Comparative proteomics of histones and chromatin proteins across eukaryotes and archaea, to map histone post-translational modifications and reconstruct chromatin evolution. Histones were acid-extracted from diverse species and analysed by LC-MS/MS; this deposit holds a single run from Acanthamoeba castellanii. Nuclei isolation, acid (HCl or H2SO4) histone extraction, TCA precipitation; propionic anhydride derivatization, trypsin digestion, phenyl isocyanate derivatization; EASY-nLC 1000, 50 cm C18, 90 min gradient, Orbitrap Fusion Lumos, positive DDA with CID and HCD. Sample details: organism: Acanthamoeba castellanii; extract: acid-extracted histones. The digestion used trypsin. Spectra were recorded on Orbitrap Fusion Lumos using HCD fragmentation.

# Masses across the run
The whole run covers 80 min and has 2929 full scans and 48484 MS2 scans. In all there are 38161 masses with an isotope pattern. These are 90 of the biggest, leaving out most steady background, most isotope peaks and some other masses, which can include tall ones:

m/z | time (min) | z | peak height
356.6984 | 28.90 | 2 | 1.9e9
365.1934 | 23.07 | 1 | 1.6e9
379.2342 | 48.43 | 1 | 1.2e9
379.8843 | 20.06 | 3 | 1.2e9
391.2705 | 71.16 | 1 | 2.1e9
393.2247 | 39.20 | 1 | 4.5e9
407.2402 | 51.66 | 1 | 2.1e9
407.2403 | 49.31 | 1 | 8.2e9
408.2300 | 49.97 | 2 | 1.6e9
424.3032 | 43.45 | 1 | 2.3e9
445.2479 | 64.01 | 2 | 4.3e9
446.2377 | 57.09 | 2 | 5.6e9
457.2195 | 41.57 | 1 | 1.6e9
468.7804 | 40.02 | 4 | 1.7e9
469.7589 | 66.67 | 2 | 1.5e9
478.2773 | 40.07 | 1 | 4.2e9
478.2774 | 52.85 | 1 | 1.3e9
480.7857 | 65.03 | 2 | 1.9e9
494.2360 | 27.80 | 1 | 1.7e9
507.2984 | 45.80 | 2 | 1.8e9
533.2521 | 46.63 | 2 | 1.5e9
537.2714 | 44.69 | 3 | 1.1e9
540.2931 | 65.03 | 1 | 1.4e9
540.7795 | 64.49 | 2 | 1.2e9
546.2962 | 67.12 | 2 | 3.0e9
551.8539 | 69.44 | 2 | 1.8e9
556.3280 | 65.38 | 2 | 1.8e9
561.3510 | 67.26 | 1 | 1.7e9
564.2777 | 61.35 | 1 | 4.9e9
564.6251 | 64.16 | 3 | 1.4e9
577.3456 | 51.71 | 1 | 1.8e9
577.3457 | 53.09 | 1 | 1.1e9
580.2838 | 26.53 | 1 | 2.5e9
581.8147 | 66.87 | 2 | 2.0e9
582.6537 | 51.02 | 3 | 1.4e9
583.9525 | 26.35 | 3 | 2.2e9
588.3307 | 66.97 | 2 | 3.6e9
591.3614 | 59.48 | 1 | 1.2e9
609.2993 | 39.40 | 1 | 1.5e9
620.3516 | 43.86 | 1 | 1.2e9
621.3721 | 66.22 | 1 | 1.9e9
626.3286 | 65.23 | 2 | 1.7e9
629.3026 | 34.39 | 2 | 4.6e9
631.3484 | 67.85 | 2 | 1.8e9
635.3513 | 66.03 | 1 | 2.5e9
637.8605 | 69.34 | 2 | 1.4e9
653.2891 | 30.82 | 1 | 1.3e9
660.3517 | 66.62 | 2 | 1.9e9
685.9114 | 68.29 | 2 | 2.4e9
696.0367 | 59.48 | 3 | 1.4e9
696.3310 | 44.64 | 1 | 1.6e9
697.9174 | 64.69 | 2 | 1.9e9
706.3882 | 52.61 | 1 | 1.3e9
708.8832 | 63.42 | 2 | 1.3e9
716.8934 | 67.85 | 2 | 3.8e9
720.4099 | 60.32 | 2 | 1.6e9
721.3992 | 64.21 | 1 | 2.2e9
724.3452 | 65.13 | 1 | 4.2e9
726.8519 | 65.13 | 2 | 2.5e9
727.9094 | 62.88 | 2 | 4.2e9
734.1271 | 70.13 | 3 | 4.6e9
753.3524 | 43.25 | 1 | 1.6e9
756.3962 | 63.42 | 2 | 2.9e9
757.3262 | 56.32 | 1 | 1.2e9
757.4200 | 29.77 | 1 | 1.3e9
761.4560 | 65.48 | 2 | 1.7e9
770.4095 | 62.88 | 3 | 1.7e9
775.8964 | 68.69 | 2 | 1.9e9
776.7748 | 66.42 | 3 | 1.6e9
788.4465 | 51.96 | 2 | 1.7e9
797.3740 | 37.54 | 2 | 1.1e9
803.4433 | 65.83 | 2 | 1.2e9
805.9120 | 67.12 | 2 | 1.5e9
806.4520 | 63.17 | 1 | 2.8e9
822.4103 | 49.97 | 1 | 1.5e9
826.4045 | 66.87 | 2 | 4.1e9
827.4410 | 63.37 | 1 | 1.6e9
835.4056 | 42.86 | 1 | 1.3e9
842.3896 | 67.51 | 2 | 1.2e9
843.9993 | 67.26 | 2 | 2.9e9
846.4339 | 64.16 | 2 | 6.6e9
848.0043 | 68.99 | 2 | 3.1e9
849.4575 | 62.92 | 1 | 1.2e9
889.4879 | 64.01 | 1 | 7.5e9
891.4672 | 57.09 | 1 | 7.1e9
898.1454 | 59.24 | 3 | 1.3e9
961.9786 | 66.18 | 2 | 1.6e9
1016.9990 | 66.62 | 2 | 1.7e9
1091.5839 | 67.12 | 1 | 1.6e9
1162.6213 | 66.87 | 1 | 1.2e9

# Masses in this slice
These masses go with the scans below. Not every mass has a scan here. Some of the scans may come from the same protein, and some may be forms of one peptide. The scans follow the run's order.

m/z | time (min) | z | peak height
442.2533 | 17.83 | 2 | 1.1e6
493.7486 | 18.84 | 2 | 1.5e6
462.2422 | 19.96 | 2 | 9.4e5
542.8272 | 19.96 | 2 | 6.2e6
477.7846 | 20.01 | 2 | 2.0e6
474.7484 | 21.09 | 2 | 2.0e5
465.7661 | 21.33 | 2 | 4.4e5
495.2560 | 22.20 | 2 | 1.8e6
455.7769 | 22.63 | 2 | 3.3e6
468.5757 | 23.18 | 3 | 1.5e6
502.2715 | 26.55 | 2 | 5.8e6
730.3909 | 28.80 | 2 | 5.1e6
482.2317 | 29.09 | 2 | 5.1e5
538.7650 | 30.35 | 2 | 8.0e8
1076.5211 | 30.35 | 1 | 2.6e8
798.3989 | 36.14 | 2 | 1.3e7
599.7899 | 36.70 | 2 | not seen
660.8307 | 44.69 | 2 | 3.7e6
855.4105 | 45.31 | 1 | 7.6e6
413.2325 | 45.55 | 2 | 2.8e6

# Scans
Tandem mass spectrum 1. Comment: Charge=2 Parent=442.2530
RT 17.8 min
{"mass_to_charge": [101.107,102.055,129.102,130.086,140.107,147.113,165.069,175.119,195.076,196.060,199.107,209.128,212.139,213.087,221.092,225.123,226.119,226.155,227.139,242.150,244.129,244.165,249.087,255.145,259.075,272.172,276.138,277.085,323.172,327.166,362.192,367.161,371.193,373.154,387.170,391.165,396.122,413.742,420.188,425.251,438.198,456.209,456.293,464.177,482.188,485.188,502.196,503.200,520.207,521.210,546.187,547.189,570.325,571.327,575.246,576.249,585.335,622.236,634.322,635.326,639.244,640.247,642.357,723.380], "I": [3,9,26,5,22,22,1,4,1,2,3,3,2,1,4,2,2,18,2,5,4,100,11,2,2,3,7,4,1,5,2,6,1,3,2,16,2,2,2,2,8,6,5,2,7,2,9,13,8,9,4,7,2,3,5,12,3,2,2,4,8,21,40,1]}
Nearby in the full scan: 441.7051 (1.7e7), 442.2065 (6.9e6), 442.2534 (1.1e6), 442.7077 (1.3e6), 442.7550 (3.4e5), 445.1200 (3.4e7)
Peak identities: y1 +R at 175.119 | y2 +P at 272.172 | y3 +K(prop) at 456.293 | y4 +E at 585.335 | y5 +G at 642.357 | y6^2 +K(prop) at 413.742 | b2 +GK(prop) at 242.150 | y2-17 at 255.145 | b2-17 at 225.123 | E immonium at 102.055
Call: GK(prop)GEK(prop)PR
Match confidence: 0.40
Source protein: Nitrogen regulatory protein P-II (NVIE_013340, A0A060HPU0, Nitrososphaera viennensis), if the peptide is right

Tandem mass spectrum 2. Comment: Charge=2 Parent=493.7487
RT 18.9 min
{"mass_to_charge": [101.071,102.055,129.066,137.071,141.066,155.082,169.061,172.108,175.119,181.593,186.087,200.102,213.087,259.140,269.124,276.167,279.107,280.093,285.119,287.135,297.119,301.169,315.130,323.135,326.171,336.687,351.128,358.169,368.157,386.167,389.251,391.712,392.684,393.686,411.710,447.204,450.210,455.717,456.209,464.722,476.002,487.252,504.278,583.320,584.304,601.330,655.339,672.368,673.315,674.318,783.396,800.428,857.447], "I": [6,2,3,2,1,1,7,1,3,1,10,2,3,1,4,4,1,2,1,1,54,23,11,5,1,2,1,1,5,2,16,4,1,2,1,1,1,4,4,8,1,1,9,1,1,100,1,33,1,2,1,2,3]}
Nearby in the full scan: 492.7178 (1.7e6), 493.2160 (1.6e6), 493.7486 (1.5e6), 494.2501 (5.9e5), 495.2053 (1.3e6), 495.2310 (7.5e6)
Peak identities: y1 +R at 175.119 | y2 +T at 276.167 | y3 +L at 389.251 | y4 +D at 504.278 | y5 +P at 601.330 | y5^2 at 301.169 | y6 +A at 672.368 | y6^2 at 336.687 | y7 +Q at 800.428 | y8 +G at 857.447 | b3 +EGQ at 315.130 | b4 +A at 386.167 | y2-17 at 259.140 | y4-17 at 487.252 | y5-18 at 583.320 | y5-17 at 584.304 | y6-17 at 655.339 | y7-17 at 783.396 | y7-18^2 at 391.712 | b2-18 at 169.061 | b3-18 at 297.119 | b4-18 at 368.157 | a1 at 102.055 | a3 at 287.135 | internal-QA-28 at 172.108 | internal-GQ at 186.087 | internal-QA at 200.102 | internal-PD at 213.087 | internal-PDL at 326.171 | Q immonium at 101.071
Call: EGQAPDLTR
Match confidence: 0.99
Source protein: Peptidase (NVIE_000010, A0A060HLW8, Nitrososphaera viennensis)

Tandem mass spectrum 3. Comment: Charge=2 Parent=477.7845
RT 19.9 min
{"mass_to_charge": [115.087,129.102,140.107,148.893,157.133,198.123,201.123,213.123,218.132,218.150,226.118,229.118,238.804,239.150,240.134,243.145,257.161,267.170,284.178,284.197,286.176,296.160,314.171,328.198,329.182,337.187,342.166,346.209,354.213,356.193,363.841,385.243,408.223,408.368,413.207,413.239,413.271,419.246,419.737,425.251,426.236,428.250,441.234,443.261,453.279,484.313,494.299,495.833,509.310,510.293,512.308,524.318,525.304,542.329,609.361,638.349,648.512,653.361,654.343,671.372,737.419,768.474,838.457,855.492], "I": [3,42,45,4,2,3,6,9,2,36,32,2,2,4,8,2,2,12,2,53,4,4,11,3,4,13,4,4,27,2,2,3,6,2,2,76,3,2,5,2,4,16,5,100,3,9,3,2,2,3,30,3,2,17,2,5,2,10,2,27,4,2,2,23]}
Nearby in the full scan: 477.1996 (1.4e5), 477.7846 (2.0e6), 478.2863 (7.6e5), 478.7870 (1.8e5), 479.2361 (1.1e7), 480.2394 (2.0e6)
Peak identities: y2 +KA at 218.150 | y3 +Q at 346.209 | y4 +P at 443.261 | y5 +V at 542.329 | y6 +E at 671.372 | y7 +K(prop) at 855.492 | y7^2 at 428.250 | b2 +VK(prop) at 284.197 | b3 +E at 413.239 | b4 +V at 512.308 | b5 +P at 609.361 | b6 +Q at 737.419 | y2-17 at 201.123 | y3-18 at 328.198 | y3-17 at 329.182 | y4-18 at 425.251 | y4-17 at 426.236 | y5-17 at 525.304 | y6-18 at 653.361 | y6-17 at 654.343 | y7-18^2 at 419.246 | y7-17^2 at 419.737 | b2-17 at 267.170 | b4-18 at 494.299 | a3 at 385.243 | a4 at 484.313 | internal-PQ-28 at 198.123 | internal-PQ at 226.118 | internal-EV at 229.118 | internal-QK at 257.161 | internal-K(prop)E-28 at 286.176 | internal-K(prop)E-18 at 296.160 | internal-K(prop)E at 314.171 | internal-PQK at 354.213 | internal-VPQK at 453.279 | internal-K(prop)EVP at 510.293
Call: VK(prop)EVPQKA
Match confidence: 0.90
Source protein: Large ribosomal subunit protein uL2 (rpl2p, A0A060HNR3, Nitrososphaera viennensis)

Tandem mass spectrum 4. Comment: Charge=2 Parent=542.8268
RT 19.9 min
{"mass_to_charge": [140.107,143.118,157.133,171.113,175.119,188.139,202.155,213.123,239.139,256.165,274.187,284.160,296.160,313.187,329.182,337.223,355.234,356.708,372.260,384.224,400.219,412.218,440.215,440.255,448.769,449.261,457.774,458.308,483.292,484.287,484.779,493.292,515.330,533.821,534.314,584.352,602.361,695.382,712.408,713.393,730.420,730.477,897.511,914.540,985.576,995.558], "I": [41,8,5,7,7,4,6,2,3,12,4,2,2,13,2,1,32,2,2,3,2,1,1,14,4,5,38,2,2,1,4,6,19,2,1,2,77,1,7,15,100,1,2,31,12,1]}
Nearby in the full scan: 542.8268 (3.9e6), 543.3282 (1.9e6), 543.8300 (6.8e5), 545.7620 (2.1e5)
Peak identities: y1 +R at 175.119 | y2 +V at 274.187 | y3 +K(prop) at 458.308 | y4 +G at 515.330 | y5 +S at 602.361 | y6 +Q at 730.420 | y7 +K(prop) at 914.540 | y7^2 at 457.774 | y8 +A at 985.576 | y8^2 at 493.292 | b2 +VA at 171.113 | b3 +K(prop) at 355.234 | b4 +Q at 483.292 | y5-18 at 584.352 | y6-18 at 712.408 | y6-17 at 713.393 | y6-18^2 at 356.708 | y7-17 at 897.511 | y7-18^2 at 448.769 | y7-17^2 at 449.261 | y8-18^2 at 484.287 | y8-17^2 at 484.779 | b3-18 at 337.223 | a2 at 143.118 | parent-18^2 at 533.821 | parent-17^2 at 534.314 | internal-AK(prop) at 256.165 | internal-K(prop)Q at 313.187 | internal-SGK(prop) at 329.182 | internal-AK(prop)Q at 384.224 | internal-K(prop)QS at 400.219
Call: VAK(prop)QSGK(prop)VR
Match confidence: 0.90
Source protein: Large ribosomal subunit protein eL8 (rpl7ae, A0A060HL12, Nitrososphaera viennensis)

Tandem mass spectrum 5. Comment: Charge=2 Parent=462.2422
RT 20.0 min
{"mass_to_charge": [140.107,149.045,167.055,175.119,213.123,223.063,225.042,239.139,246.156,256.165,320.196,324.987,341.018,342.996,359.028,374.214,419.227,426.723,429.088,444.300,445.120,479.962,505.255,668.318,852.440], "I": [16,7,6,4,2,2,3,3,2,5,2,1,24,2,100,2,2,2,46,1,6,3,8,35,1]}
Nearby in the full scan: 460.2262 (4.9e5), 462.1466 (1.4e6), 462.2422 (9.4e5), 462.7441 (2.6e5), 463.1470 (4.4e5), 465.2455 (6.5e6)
Peak identities: y1 +R at 175.119 | y2 +A at 246.156 | y3 +Q at 374.214 | y4 +M at 505.255 | y5 +Y at 668.318 | y6 +K(prop) at 852.440 | y6^2 at 426.723 | b2 +AK(prop) at 256.165 | b3 +Y at 419.227 | b2-17 at 239.139
Call: AK(prop)YMQAR
Match confidence: 0.90
Source protein: Large ribosomal subunit protein uL2 (rpl2p, A0A060HNR3, Nitrososphaera viennensis)

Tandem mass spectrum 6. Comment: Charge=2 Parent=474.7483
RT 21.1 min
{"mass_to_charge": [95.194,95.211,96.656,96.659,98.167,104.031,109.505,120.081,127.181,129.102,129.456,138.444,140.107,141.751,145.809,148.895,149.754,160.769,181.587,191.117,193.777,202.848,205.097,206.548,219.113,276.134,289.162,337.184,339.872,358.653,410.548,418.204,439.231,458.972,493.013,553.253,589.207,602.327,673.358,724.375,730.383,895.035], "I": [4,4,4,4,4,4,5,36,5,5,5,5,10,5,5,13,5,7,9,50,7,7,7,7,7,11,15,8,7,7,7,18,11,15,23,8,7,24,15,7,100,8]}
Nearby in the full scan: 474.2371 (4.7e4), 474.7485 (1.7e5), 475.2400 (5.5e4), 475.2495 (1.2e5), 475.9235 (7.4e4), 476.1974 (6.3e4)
Peak identities: y3 +GGR at 289.162 | y4 +E at 418.204 | y5 +K(prop) at 602.327 | y6 +A at 673.358 | y6^2 at 337.184 | y7 +G at 730.383 | y8^2 +F at 439.231 | b2 +AF at 219.113 | b3 +G at 276.134 | a2 at 191.117 | internal-FG at 205.097 | F immonium at 120.081
Call: AFGAK(prop)EGGR
Match confidence: 0.90
Source protein: Putative glyoxalase/bleomycin resistance protein/dioxygenase (NVIE_025150, A0A060HJQ9, Nitrososphaera viennensis)

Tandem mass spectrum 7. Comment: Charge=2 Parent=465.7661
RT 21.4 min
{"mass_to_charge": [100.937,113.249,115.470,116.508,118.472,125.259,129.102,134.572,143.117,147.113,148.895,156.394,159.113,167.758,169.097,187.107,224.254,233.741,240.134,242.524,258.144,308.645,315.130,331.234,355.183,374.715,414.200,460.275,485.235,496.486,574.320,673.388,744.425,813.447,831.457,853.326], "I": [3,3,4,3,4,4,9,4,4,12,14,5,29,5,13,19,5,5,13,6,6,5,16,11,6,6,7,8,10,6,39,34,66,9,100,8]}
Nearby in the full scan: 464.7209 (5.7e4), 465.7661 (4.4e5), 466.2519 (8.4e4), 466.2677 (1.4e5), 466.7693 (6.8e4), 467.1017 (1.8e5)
Peak identities: y1 +K at 147.113 | y3 +AL at 331.234 | y4 +E at 460.275 | y5 +N at 574.320 | y6 +V at 673.388 | y7 +A at 744.425 | y8 +S at 831.457 | b2 +VS at 187.107 | b3 +A at 258.144 | y1-18 at 129.102 | y8-18 at 813.447 | b2-18 at 169.097 | b3-18 at 240.134 | a2 at 159.113 | internal-NEA at 315.130 | internal-AVNE at 414.200
Call: VSAVNEALK
Match confidence: 0.99
Source protein: Nitrogen regulatory protein P-II (NVIE_013340, A0A060HPU0, Nitrososphaera viennensis)

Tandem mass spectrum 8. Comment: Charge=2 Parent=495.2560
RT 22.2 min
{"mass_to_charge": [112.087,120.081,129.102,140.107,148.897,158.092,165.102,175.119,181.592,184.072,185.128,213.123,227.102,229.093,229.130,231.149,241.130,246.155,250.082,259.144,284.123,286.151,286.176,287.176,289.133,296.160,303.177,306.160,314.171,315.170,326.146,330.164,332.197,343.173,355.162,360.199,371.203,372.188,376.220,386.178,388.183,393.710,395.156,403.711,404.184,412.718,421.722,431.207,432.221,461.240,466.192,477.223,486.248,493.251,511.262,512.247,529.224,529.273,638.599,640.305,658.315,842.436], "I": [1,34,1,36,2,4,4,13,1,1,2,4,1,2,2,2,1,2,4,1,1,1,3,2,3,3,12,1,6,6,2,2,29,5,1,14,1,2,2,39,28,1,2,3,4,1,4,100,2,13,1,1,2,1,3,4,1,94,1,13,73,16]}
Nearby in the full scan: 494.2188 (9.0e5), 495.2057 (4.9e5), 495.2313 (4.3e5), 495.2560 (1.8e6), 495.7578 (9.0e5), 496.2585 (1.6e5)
Peak identities: y1 +R at 175.119 | y2 +A at 246.155 | y3 +G at 303.177 | y4 +E at 432.221 | y5 +P at 529.273 | y6 +E at 658.315 | y7 +K(prop) at 842.436 | y7^2 at 421.722 | b2 +FK(prop) at 332.197 | b3 +E at 461.240 | y1-17 at 158.092 | y2-17 at 229.130 | y3-17 at 286.151 | y5-18 at 511.262 | y5-17 at 512.247 | y6-18 at 640.305 | y7-18^2 at 412.718 | b2-17 at 315.170 | parent-18^2 at 486.248 | internal-EP at 227.102 | internal-PEG at 284.123 | internal-K(prop)E-28 at 286.176 | internal-K(prop)E-18 at 296.160 | internal-K(prop)E at 314.171 | internal-PEGA at 355.162 | R-17 immonium at 112.087 | F immonium at 120.081
Call: FK(prop)EPEGAR
Match confidence: 0.90
Source protein: Large ribosomal subunit protein uL23 (rpl23p, A0A060HMA4, Nitrososphaera viennensis)

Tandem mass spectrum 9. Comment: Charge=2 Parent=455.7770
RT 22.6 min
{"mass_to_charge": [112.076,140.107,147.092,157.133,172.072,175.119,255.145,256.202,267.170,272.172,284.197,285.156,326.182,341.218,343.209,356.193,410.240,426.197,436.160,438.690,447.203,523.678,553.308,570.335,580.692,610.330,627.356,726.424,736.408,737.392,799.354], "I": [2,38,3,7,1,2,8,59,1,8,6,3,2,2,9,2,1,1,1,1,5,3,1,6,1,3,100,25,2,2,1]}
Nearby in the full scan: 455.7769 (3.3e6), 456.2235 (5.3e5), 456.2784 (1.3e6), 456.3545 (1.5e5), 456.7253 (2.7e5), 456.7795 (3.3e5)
Peak identities: y1 +R at 175.119 | y2 +P at 272.172 | y3 +A at 343.209 | y5 +NI at 570.335 | y6 +G at 627.356 | y7 +V at 726.424 | b2 +K(prop)V at 284.197 | b3 +G at 341.218 | y2-17 at 255.145 | y3-17 at 326.182 | y5-17 at 553.308 | y6-17 at 610.330 | b2-17 at 267.170 | a1 at 157.133 | a2 at 256.202 | internal-GN at 172.072 | internal-GNI at 285.156 | internal-GNIA at 356.193
Call: K(prop)VGNIAPR
Match confidence: 0.75
Close rivals: (prop)-KVGNIAPR (0.10)
Same sequence; the site is what is uncertain.
Source protein: Large ribosomal subunit protein uL2 (rpl2p, A0A060HNR3, Nitrososphaera viennensis)

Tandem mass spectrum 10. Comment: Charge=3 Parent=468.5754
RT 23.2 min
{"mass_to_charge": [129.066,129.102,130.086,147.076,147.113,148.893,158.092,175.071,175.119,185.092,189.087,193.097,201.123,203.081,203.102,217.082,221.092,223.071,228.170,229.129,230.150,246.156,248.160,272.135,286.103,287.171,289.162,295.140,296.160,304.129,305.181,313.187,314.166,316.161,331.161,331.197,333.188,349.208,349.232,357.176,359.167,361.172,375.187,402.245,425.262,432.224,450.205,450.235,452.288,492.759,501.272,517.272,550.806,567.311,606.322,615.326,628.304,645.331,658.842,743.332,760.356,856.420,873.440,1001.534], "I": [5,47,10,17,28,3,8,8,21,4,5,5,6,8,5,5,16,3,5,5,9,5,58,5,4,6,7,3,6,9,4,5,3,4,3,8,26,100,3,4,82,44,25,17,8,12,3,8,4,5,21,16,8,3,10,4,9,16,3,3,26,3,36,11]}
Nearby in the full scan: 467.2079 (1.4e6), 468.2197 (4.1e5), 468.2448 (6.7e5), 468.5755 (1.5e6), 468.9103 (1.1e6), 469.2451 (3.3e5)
Peak identities: y1 +R at 175.119 | y2 +N at 289.162 | y3 +L at 402.245 | y4 +D at 517.272 | y5 +Q at 645.331 | y6 +D at 760.356 | y7 +L at 873.440 | y8 +K at 1001.534 | y8^2 at 501.272 | y9^2 +V at 550.806 | y10^2 +E at 615.326 | y11^2 +S at 658.842 | b2 +SS at 175.071 | y1-17 at 158.092 | y2-17 at 272.135 | y5-17 at 628.304 | y6-17 at 743.332 | y7-17 at 856.420 | y8-17^2 at 492.759 | y10-18^2 at 606.322 | b3-18 at 286.103 | a2 at 147.076 | internal-LDQ at 357.176
Call: SSEVKLDQDLNR
Match confidence: 0.99
Source protein: Large ribosomal subunit protein eL31 (rpl31e, A0A060HIG5, Nitrososphaera viennensis)

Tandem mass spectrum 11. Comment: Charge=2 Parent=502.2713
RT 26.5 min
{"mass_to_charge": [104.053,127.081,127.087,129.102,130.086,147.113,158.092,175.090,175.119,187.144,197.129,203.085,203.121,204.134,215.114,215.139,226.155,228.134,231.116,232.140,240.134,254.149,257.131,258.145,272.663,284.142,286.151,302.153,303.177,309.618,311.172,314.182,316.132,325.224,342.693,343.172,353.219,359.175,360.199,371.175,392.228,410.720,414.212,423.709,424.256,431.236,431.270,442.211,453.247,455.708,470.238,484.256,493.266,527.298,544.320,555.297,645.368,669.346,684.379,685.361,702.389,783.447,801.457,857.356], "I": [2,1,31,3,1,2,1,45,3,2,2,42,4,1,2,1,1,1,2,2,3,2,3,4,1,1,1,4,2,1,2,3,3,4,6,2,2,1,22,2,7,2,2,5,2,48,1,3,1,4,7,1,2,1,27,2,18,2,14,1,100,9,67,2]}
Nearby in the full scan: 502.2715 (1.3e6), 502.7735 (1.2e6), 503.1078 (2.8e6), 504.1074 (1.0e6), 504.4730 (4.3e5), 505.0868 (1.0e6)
Peak identities: y1 +R at 175.119 | y2 +G at 232.140 | y3 +A at 303.177 | y4 +G at 360.199 | y5 +A at 431.236 | y6 +I at 544.320 | y6^2 at 272.663 | y7 +T at 645.368 | y8 +G at 702.389 | y9 +V at 801.457 | b2 +AM at 203.085 | b3 +V at 302.153 | b4 +G at 359.175 | y1-17 at 158.092 | y2-17 at 215.114 | y3-17 at 286.151 | y4-17 at 343.172 | y5-17 at 414.212 | y6-17 at 527.298 | y7-18^2 at 314.182 | y8-18 at 684.379 | y8-17 at 685.361 | y8-18^2 at 342.693 | y9-18 at 783.447 | y9-18^2 at 392.228 | b3-18 at 284.142 | b5-18 at 442.211 | b6-18 at 555.297 | a2 at 175.090 | parent-18^2 at 493.266 | internal-TI-28 at 187.144 | internal-TI-18 at 197.129 | internal-MV-28 at 203.121 | internal-TI at 215.139 | internal-MV at 231.116 | internal-VGT-18 at 240.134 | internal-VGT at 258.145 | M immonium at 104.053
Call: AMVGTIAGAGR
Match confidence: 0.99
Source protein: Large ribosomal subunit protein uL2 (rpl2p, A0A060HNR3, Nitrososphaera viennensis)

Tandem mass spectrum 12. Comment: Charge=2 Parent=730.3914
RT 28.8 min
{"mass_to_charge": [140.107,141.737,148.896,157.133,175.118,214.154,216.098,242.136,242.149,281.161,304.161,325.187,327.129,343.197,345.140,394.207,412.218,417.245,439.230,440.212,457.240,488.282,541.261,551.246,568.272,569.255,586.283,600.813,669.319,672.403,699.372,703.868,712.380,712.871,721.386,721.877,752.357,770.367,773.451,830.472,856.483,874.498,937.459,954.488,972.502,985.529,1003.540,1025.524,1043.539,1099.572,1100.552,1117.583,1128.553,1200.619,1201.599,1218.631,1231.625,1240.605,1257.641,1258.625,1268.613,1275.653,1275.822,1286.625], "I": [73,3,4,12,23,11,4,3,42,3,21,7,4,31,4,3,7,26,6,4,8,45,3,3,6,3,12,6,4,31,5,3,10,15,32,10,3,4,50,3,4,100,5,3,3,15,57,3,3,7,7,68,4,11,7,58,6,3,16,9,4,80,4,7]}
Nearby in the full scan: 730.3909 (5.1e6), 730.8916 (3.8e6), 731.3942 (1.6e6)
Peak identities: y1 +R at 175.118 | y2 +E at 304.161 | y3 +I at 417.245 | y4 +A at 488.282 | y5 +K(prop) at 672.403 | y6 +T at 773.451 | y7 +T at 874.498 | y8 +E at 1003.540 | y9 +N at 1117.583 | y10 +T at 1218.631 | y11 +G at 1275.653 | b2 +K(prop)G at 242.149 | b3 +T at 343.197 | b4 +N at 457.240 | b5 +E at 586.283 | b8 +TTK(prop) at 972.502 | b9 +A at 1043.539 | y7-18 at 856.483 | y8-18 at 985.529 | y9-18 at 1099.572 | y9-17 at 1100.552 | y10-18 at 1200.619 | y10-17 at 1201.599 | y10-18^2 at 600.813 | y11-18 at 1257.641 | y11-17 at 1258.625 | b3-18 at 325.187 | b4-18 at 439.230 | b4-17 at 440.212 | b5-18 at 568.272 | b5-17 at 569.255 | b6-18 at 669.319 | b7-18 at 770.367 | b8-18 at 954.488 | b9-18 at 1025.524 | a1 at 157.133 | a2 at 214.154 | parent-18^2 at 721.386 | parent-17^2 at 721.877 | internal-TN at 216.098 | internal-TNE-18 at 327.129 | internal-TNE at 345.140
Call: K(prop)GTNETTK(prop)AIER
Match confidence: 0.90
Source protein: Large ribosomal subunit protein eL8 (rpl7ae, A0A060HL12, Nitrososphaera viennensis)

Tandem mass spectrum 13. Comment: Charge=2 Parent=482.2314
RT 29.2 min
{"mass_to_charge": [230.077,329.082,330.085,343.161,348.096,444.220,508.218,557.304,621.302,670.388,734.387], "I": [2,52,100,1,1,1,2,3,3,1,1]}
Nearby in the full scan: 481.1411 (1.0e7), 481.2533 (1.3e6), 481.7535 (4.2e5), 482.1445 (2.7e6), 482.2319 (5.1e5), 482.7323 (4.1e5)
Peak identities: y4 at 508.218 | y5 +L at 621.302 | y6 +I at 734.387 | b2 +ND at 230.077 | b3 +I at 343.161 | y4-64 at 444.220 | y5-64 at 557.304 | y6-64 at 670.388
Call: NDILDM(ox)AR
Match confidence: 0.85
Source protein: Peptidase (NVIE_000010, A0A060HLW8, Nitrososphaera viennensis)

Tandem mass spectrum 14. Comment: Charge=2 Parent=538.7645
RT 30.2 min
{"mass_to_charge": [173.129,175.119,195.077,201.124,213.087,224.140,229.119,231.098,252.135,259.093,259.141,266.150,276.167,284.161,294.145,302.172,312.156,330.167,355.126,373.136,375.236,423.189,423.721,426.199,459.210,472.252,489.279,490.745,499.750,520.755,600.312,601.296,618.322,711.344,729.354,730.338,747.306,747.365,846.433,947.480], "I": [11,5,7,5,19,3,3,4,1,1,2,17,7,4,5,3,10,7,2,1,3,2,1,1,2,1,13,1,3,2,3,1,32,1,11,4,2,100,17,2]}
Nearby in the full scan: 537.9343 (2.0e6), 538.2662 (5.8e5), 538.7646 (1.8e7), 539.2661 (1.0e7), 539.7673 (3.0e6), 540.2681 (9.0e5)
Peak identities: y1 +R at 175.119 | y2 +T at 276.167 | y3 +V at 375.236 | y4 +N at 489.279 | y5 +E at 618.322 | y6 +E at 747.365 | y7 +V at 846.433 | y7^2 at 423.721 | y8 +T at 947.480 | b2 +(ac)-ST at 231.098 | b3 +V at 330.167 | b4 +E at 459.210 | y2-17 at 259.141 | y4-17 at 472.252 | y5-18 at 600.312 | y5-17 at 601.296 | y6-18 at 729.354 | y6-17 at 730.338 | b2-18 at 213.087 | b3-18 at 312.156 | a3 at 302.172 | internal-TV-28 at 173.129 | internal-TV at 201.124 | internal-VE at 229.119 | internal-EE at 259.093 | internal-EEN-18 at 355.126 | internal-EEN at 373.136
Call: (ac)-STVEENVTR
Match confidence: 0.99
Source protein: Large ribosomal subunit protein eL31 (rpl31e, A0A060HIG5, Nitrososphaera viennensis)

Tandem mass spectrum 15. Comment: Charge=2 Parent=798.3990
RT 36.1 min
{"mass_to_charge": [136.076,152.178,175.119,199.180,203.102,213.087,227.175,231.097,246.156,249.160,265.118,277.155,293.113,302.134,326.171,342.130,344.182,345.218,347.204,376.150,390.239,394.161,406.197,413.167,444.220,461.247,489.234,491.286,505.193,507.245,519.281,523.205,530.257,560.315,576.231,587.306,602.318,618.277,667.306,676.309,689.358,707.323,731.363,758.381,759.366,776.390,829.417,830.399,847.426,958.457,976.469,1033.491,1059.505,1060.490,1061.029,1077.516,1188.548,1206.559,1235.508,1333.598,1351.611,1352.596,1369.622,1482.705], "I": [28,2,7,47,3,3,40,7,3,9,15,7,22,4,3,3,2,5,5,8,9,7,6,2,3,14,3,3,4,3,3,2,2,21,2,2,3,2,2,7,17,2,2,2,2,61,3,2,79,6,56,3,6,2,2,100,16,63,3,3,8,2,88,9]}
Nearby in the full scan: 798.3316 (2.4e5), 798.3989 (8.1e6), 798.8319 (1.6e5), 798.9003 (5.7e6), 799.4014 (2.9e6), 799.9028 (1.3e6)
Peak identities: y1 +R at 175.119 | y2 +A at 246.156 | y3 +T at 347.204 | y4 +N at 461.247 | y5 +V at 560.315 | y6 +E at 689.358 | y7 +S at 776.390 | y8 +A at 847.426 | y9 +E at 976.469 | y10 +T at 1077.516 | y11 +E at 1206.559 | y12 +Y at 1369.622 | y13 +L at 1482.705 | b2 +IL at 227.175 | b3 +Y at 390.239 | b4 +E at 519.281 | y4-17 at 444.220 | y7-18 at 758.381 | y7-17 at 759.366 | y8-18 at 829.417 | y8-17 at 830.399 | y9-18 at 958.457 | y10-18 at 1059.505 | y10-17 at 1060.490 | y10-18^2 at 530.257 | y11-18 at 1188.548 | y12-18 at 1351.611 | y12-17 at 1352.596 | y12-18^2 at 676.309 | b5-18 at 602.318 | b6-18 at 731.363 | a2 at 199.180 | a4 at 491.286 | internal-ET-28 at 203.102 | internal-ET-18 at 213.087 | internal-ET at 231.097 | internal-LY-28 at 249.160 | internal-YE-28 at 265.118 | internal-LY at 277.155 | internal-YE at 293.113 | internal-TEA at 302.134 | internal-YET-18 at 376.150 | internal-YET at 394.161 | internal-LYE at 406.197 | internal-LYET at 507.245 | internal-YETE at 523.205 | Y immonium at 136.076
Call: ILYETEASEVNTAR
Match confidence: 0.99
Source protein: Large ribosomal subunit protein uL23 (rpl23p, A0A060HMA4, Nitrososphaera viennensis)

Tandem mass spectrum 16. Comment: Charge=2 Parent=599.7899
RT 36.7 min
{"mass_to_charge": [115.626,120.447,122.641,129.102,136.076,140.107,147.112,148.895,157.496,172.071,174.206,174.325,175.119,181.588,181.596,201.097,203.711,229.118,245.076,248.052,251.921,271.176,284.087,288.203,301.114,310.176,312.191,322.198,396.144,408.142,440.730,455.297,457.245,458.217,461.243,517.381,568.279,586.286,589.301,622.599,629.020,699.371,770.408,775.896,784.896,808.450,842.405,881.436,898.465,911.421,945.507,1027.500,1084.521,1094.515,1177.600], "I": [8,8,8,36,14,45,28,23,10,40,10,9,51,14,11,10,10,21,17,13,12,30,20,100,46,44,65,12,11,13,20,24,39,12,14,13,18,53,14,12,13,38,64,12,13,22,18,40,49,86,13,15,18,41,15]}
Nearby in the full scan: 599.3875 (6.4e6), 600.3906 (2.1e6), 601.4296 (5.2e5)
Peak identities: y1 +K at 147.112 | y2 +Y at 310.176 | y3 +F at 457.245 | y4 +E at 586.286 | y5 +I at 699.371 | y6 +A at 770.408 | y7 +Q at 898.465 | y8 +E at 1027.500 | y9 +G at 1084.521 | b2 +NG at 172.071 | b3 +E at 301.114 | y1-18 at 129.102 | y4-18 at 568.279 | y7-17 at 881.436 | y7-18^2 at 440.730 | b3-17 at 284.087 | Y immonium at 136.076
Call: NGEQAIEFYK
Match confidence: 0.99
Source protein: Putative glyoxalase/bleomycin resistance protein/dioxygenase (NVIE_025150, A0A060HJQ9, Nitrososphaera viennensis)

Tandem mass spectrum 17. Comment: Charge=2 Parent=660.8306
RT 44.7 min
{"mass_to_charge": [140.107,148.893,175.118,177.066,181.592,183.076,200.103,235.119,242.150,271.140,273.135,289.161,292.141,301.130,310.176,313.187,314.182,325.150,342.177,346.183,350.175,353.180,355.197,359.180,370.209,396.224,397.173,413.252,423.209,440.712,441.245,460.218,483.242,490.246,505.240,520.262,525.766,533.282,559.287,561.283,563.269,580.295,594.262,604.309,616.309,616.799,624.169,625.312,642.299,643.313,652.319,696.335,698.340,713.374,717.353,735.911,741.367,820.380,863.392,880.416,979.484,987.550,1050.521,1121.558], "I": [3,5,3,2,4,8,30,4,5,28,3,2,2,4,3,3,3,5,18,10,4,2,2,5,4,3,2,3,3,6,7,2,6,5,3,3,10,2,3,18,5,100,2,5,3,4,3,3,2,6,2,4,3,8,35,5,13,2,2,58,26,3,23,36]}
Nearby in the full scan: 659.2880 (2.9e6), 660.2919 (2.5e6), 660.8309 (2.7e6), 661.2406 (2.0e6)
Peak identities: y1 +R at 175.118 | y3 +GG at 289.161 | y4 +G at 346.183 | y5 +H at 483.242 | y6 +P at 580.295 | y7 +H at 717.353 | y7^2 at 359.180 | y8 +Y at 880.416 | y8^2 at 440.712 | y9 +V at 979.484 | y9^2 at 490.246 | y10 +A at 1050.521 | y10^2 at 525.766 | y11 +A at 1121.558 | y11^2 at 561.283 | y12^2 +Q at 625.312 | b2 +AQ at 200.103 | b3 +A at 271.140 | b4 +A at 342.177 | b5 +V at 441.245 | b6 +Y at 604.309 | b7 +H at 741.367 | y6-17 at 563.269 | y8-17 at 863.392 | y12-17^2 at 616.799 | b2-17 at 183.076 | b4-17 at 325.150 | a4 at 314.182 | a5 at 413.252 | a7 at 713.374 | parent-17^2 at 652.319 | internal-HP at 235.119 | internal-AAV at 242.150 | internal-YH-28 at 273.135 | internal-PHG at 292.141 | internal-YH at 301.130 | internal-QAAV at 370.209
Call: AQAAVYHPHGGGR
Match confidence: 0.99
Source protein: Large ribosomal subunit protein uL2 (rpl2p, A0A060HNR3, Nitrososphaera viennensis)

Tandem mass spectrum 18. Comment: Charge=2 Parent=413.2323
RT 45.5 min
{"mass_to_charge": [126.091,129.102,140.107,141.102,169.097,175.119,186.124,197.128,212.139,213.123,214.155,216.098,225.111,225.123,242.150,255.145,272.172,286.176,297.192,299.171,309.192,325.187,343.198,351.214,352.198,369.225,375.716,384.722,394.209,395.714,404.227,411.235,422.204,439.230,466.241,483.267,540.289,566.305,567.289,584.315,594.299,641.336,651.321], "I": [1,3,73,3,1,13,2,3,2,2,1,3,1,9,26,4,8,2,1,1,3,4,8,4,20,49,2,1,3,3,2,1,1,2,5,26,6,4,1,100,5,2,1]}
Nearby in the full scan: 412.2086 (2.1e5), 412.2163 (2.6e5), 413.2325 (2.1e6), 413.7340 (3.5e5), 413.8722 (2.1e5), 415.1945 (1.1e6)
Peak identities: y1 +R at 175.119 | y2 +P at 272.172 | y3 +P at 369.225 | y4 +N at 483.267 | y5 +T at 584.315 | y6^2 +K(prop) at 384.722 | b2 +GK(prop) at 242.150 | b3 +T at 343.198 | y2-17 at 255.145 | y3-18 at 351.214 | y3-17 at 352.198 | y4-17 at 466.241 | y5-18 at 566.305 | y5-17 at 567.289 | y6-18^2 at 375.716 | b2-17 at 225.123 | b3-18 at 325.187 | b4-18 at 439.230 | a2 at 214.155 | parent-18^2 at 404.227 | internal-TN at 216.098 | internal-K(prop)T at 286.176
Call: GK(prop)TNPPR
Match confidence: 0.90
Source protein: Large ribosomal subunit protein eL31 (rpl31e, A0A060HIG5, Nitrososphaera viennensis)

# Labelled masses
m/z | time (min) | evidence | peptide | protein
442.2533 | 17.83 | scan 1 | GK(prop)GEK(prop)PR (only a guess) | Nitrogen regulatory protein P-II (A0A060HPU0), if the peptide is right
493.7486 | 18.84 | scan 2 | EGQAPDLTR | Peptidase (A0A060HLW8)
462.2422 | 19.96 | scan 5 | AK(prop)YMQAR | rpl2p
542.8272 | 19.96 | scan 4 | VAK(prop)QSGK(prop)VR | rpl7ae
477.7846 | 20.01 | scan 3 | VK(prop)EVPQKA | rpl2p
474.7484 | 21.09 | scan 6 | AFGAK(prop)EGGR | Putative glyoxalase/bleomycin resistance protein/dioxygenase (A0A060HJQ9)
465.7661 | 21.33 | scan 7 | VSAVNEALK | Nitrogen regulatory protein P-II (A0A060HPU0)
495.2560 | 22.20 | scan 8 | FK(prop)EPEGAR | rpl23p
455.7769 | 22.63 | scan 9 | K(prop)VGNIAPR (site uncertain) | rpl2p
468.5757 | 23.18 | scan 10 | SSEVKLDQDLNR | rpl31e
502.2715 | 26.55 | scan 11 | AMVGTIAGAGR | rpl2p
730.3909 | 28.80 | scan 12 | K(prop)GTNETTK(prop)AIER | rpl7ae
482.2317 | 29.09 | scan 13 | NDILDM(ox)AR | Peptidase (A0A060HLW8)
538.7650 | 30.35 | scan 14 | (ac)-STVEENVTR | rpl31e
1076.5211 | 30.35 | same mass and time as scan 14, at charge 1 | (ac)-STVEENVTR | rpl31e
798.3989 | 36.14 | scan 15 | ILYETEASEVNTAR | rpl23p
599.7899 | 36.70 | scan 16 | NGEQAIEFYK | Putative glyoxalase/bleomycin resistance protein/dioxygenase (A0A060HJQ9)
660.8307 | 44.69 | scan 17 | AQAAVYHPHGGGR | rpl2p
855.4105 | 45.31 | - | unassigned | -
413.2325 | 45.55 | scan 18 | GK(prop)TNPPR | rpl31e

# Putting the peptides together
- Scans 2 and 13: 2 peptides of Peptidase (NVIE_000010, A0A060HLW8, Nitrososphaera viennensis). These scans cover residues 302-309 and 431-439 of its 479 residues.
- Scans 3, 5, 9, 11 and 17: 5 peptides of Large ribosomal subunit protein uL2 (rpl2p, A0A060HNR3, Nitrososphaera viennensis). These scans cover residues 155-165, 177-183, 194-206, 225-232 and 239-246 of its 246 residues.
- Scans 4 and 12: 2 peptides of Large ribosomal subunit protein eL8 (rpl7ae, A0A060HL12, Nitrososphaera viennensis). These scans cover residues 25-45 of its 126 residues.
- Scans 6 and 16: 2 peptides of Putative glyoxalase/bleomycin resistance protein/dioxygenase (NVIE_025150, A0A060HJQ9, Nitrososphaera viennensis). These scans cover residues 25-34 and 36-44 of its 163 residues.
- Scans 8 and 15: 2 peptides of Large ribosomal subunit protein uL23 (rpl23p, A0A060HMA4, Nitrososphaera viennensis). These scans cover residues 70-83 and 94-101 of its 110 residues.
- Scans 10, 14 and 18: 3 peptides of Large ribosomal subunit protein eL31 (rpl31e, A0A060HIG5, Nitrososphaera viennensis). These scans cover residues 2-10, 45-56 and 62-68 of its 130 residues.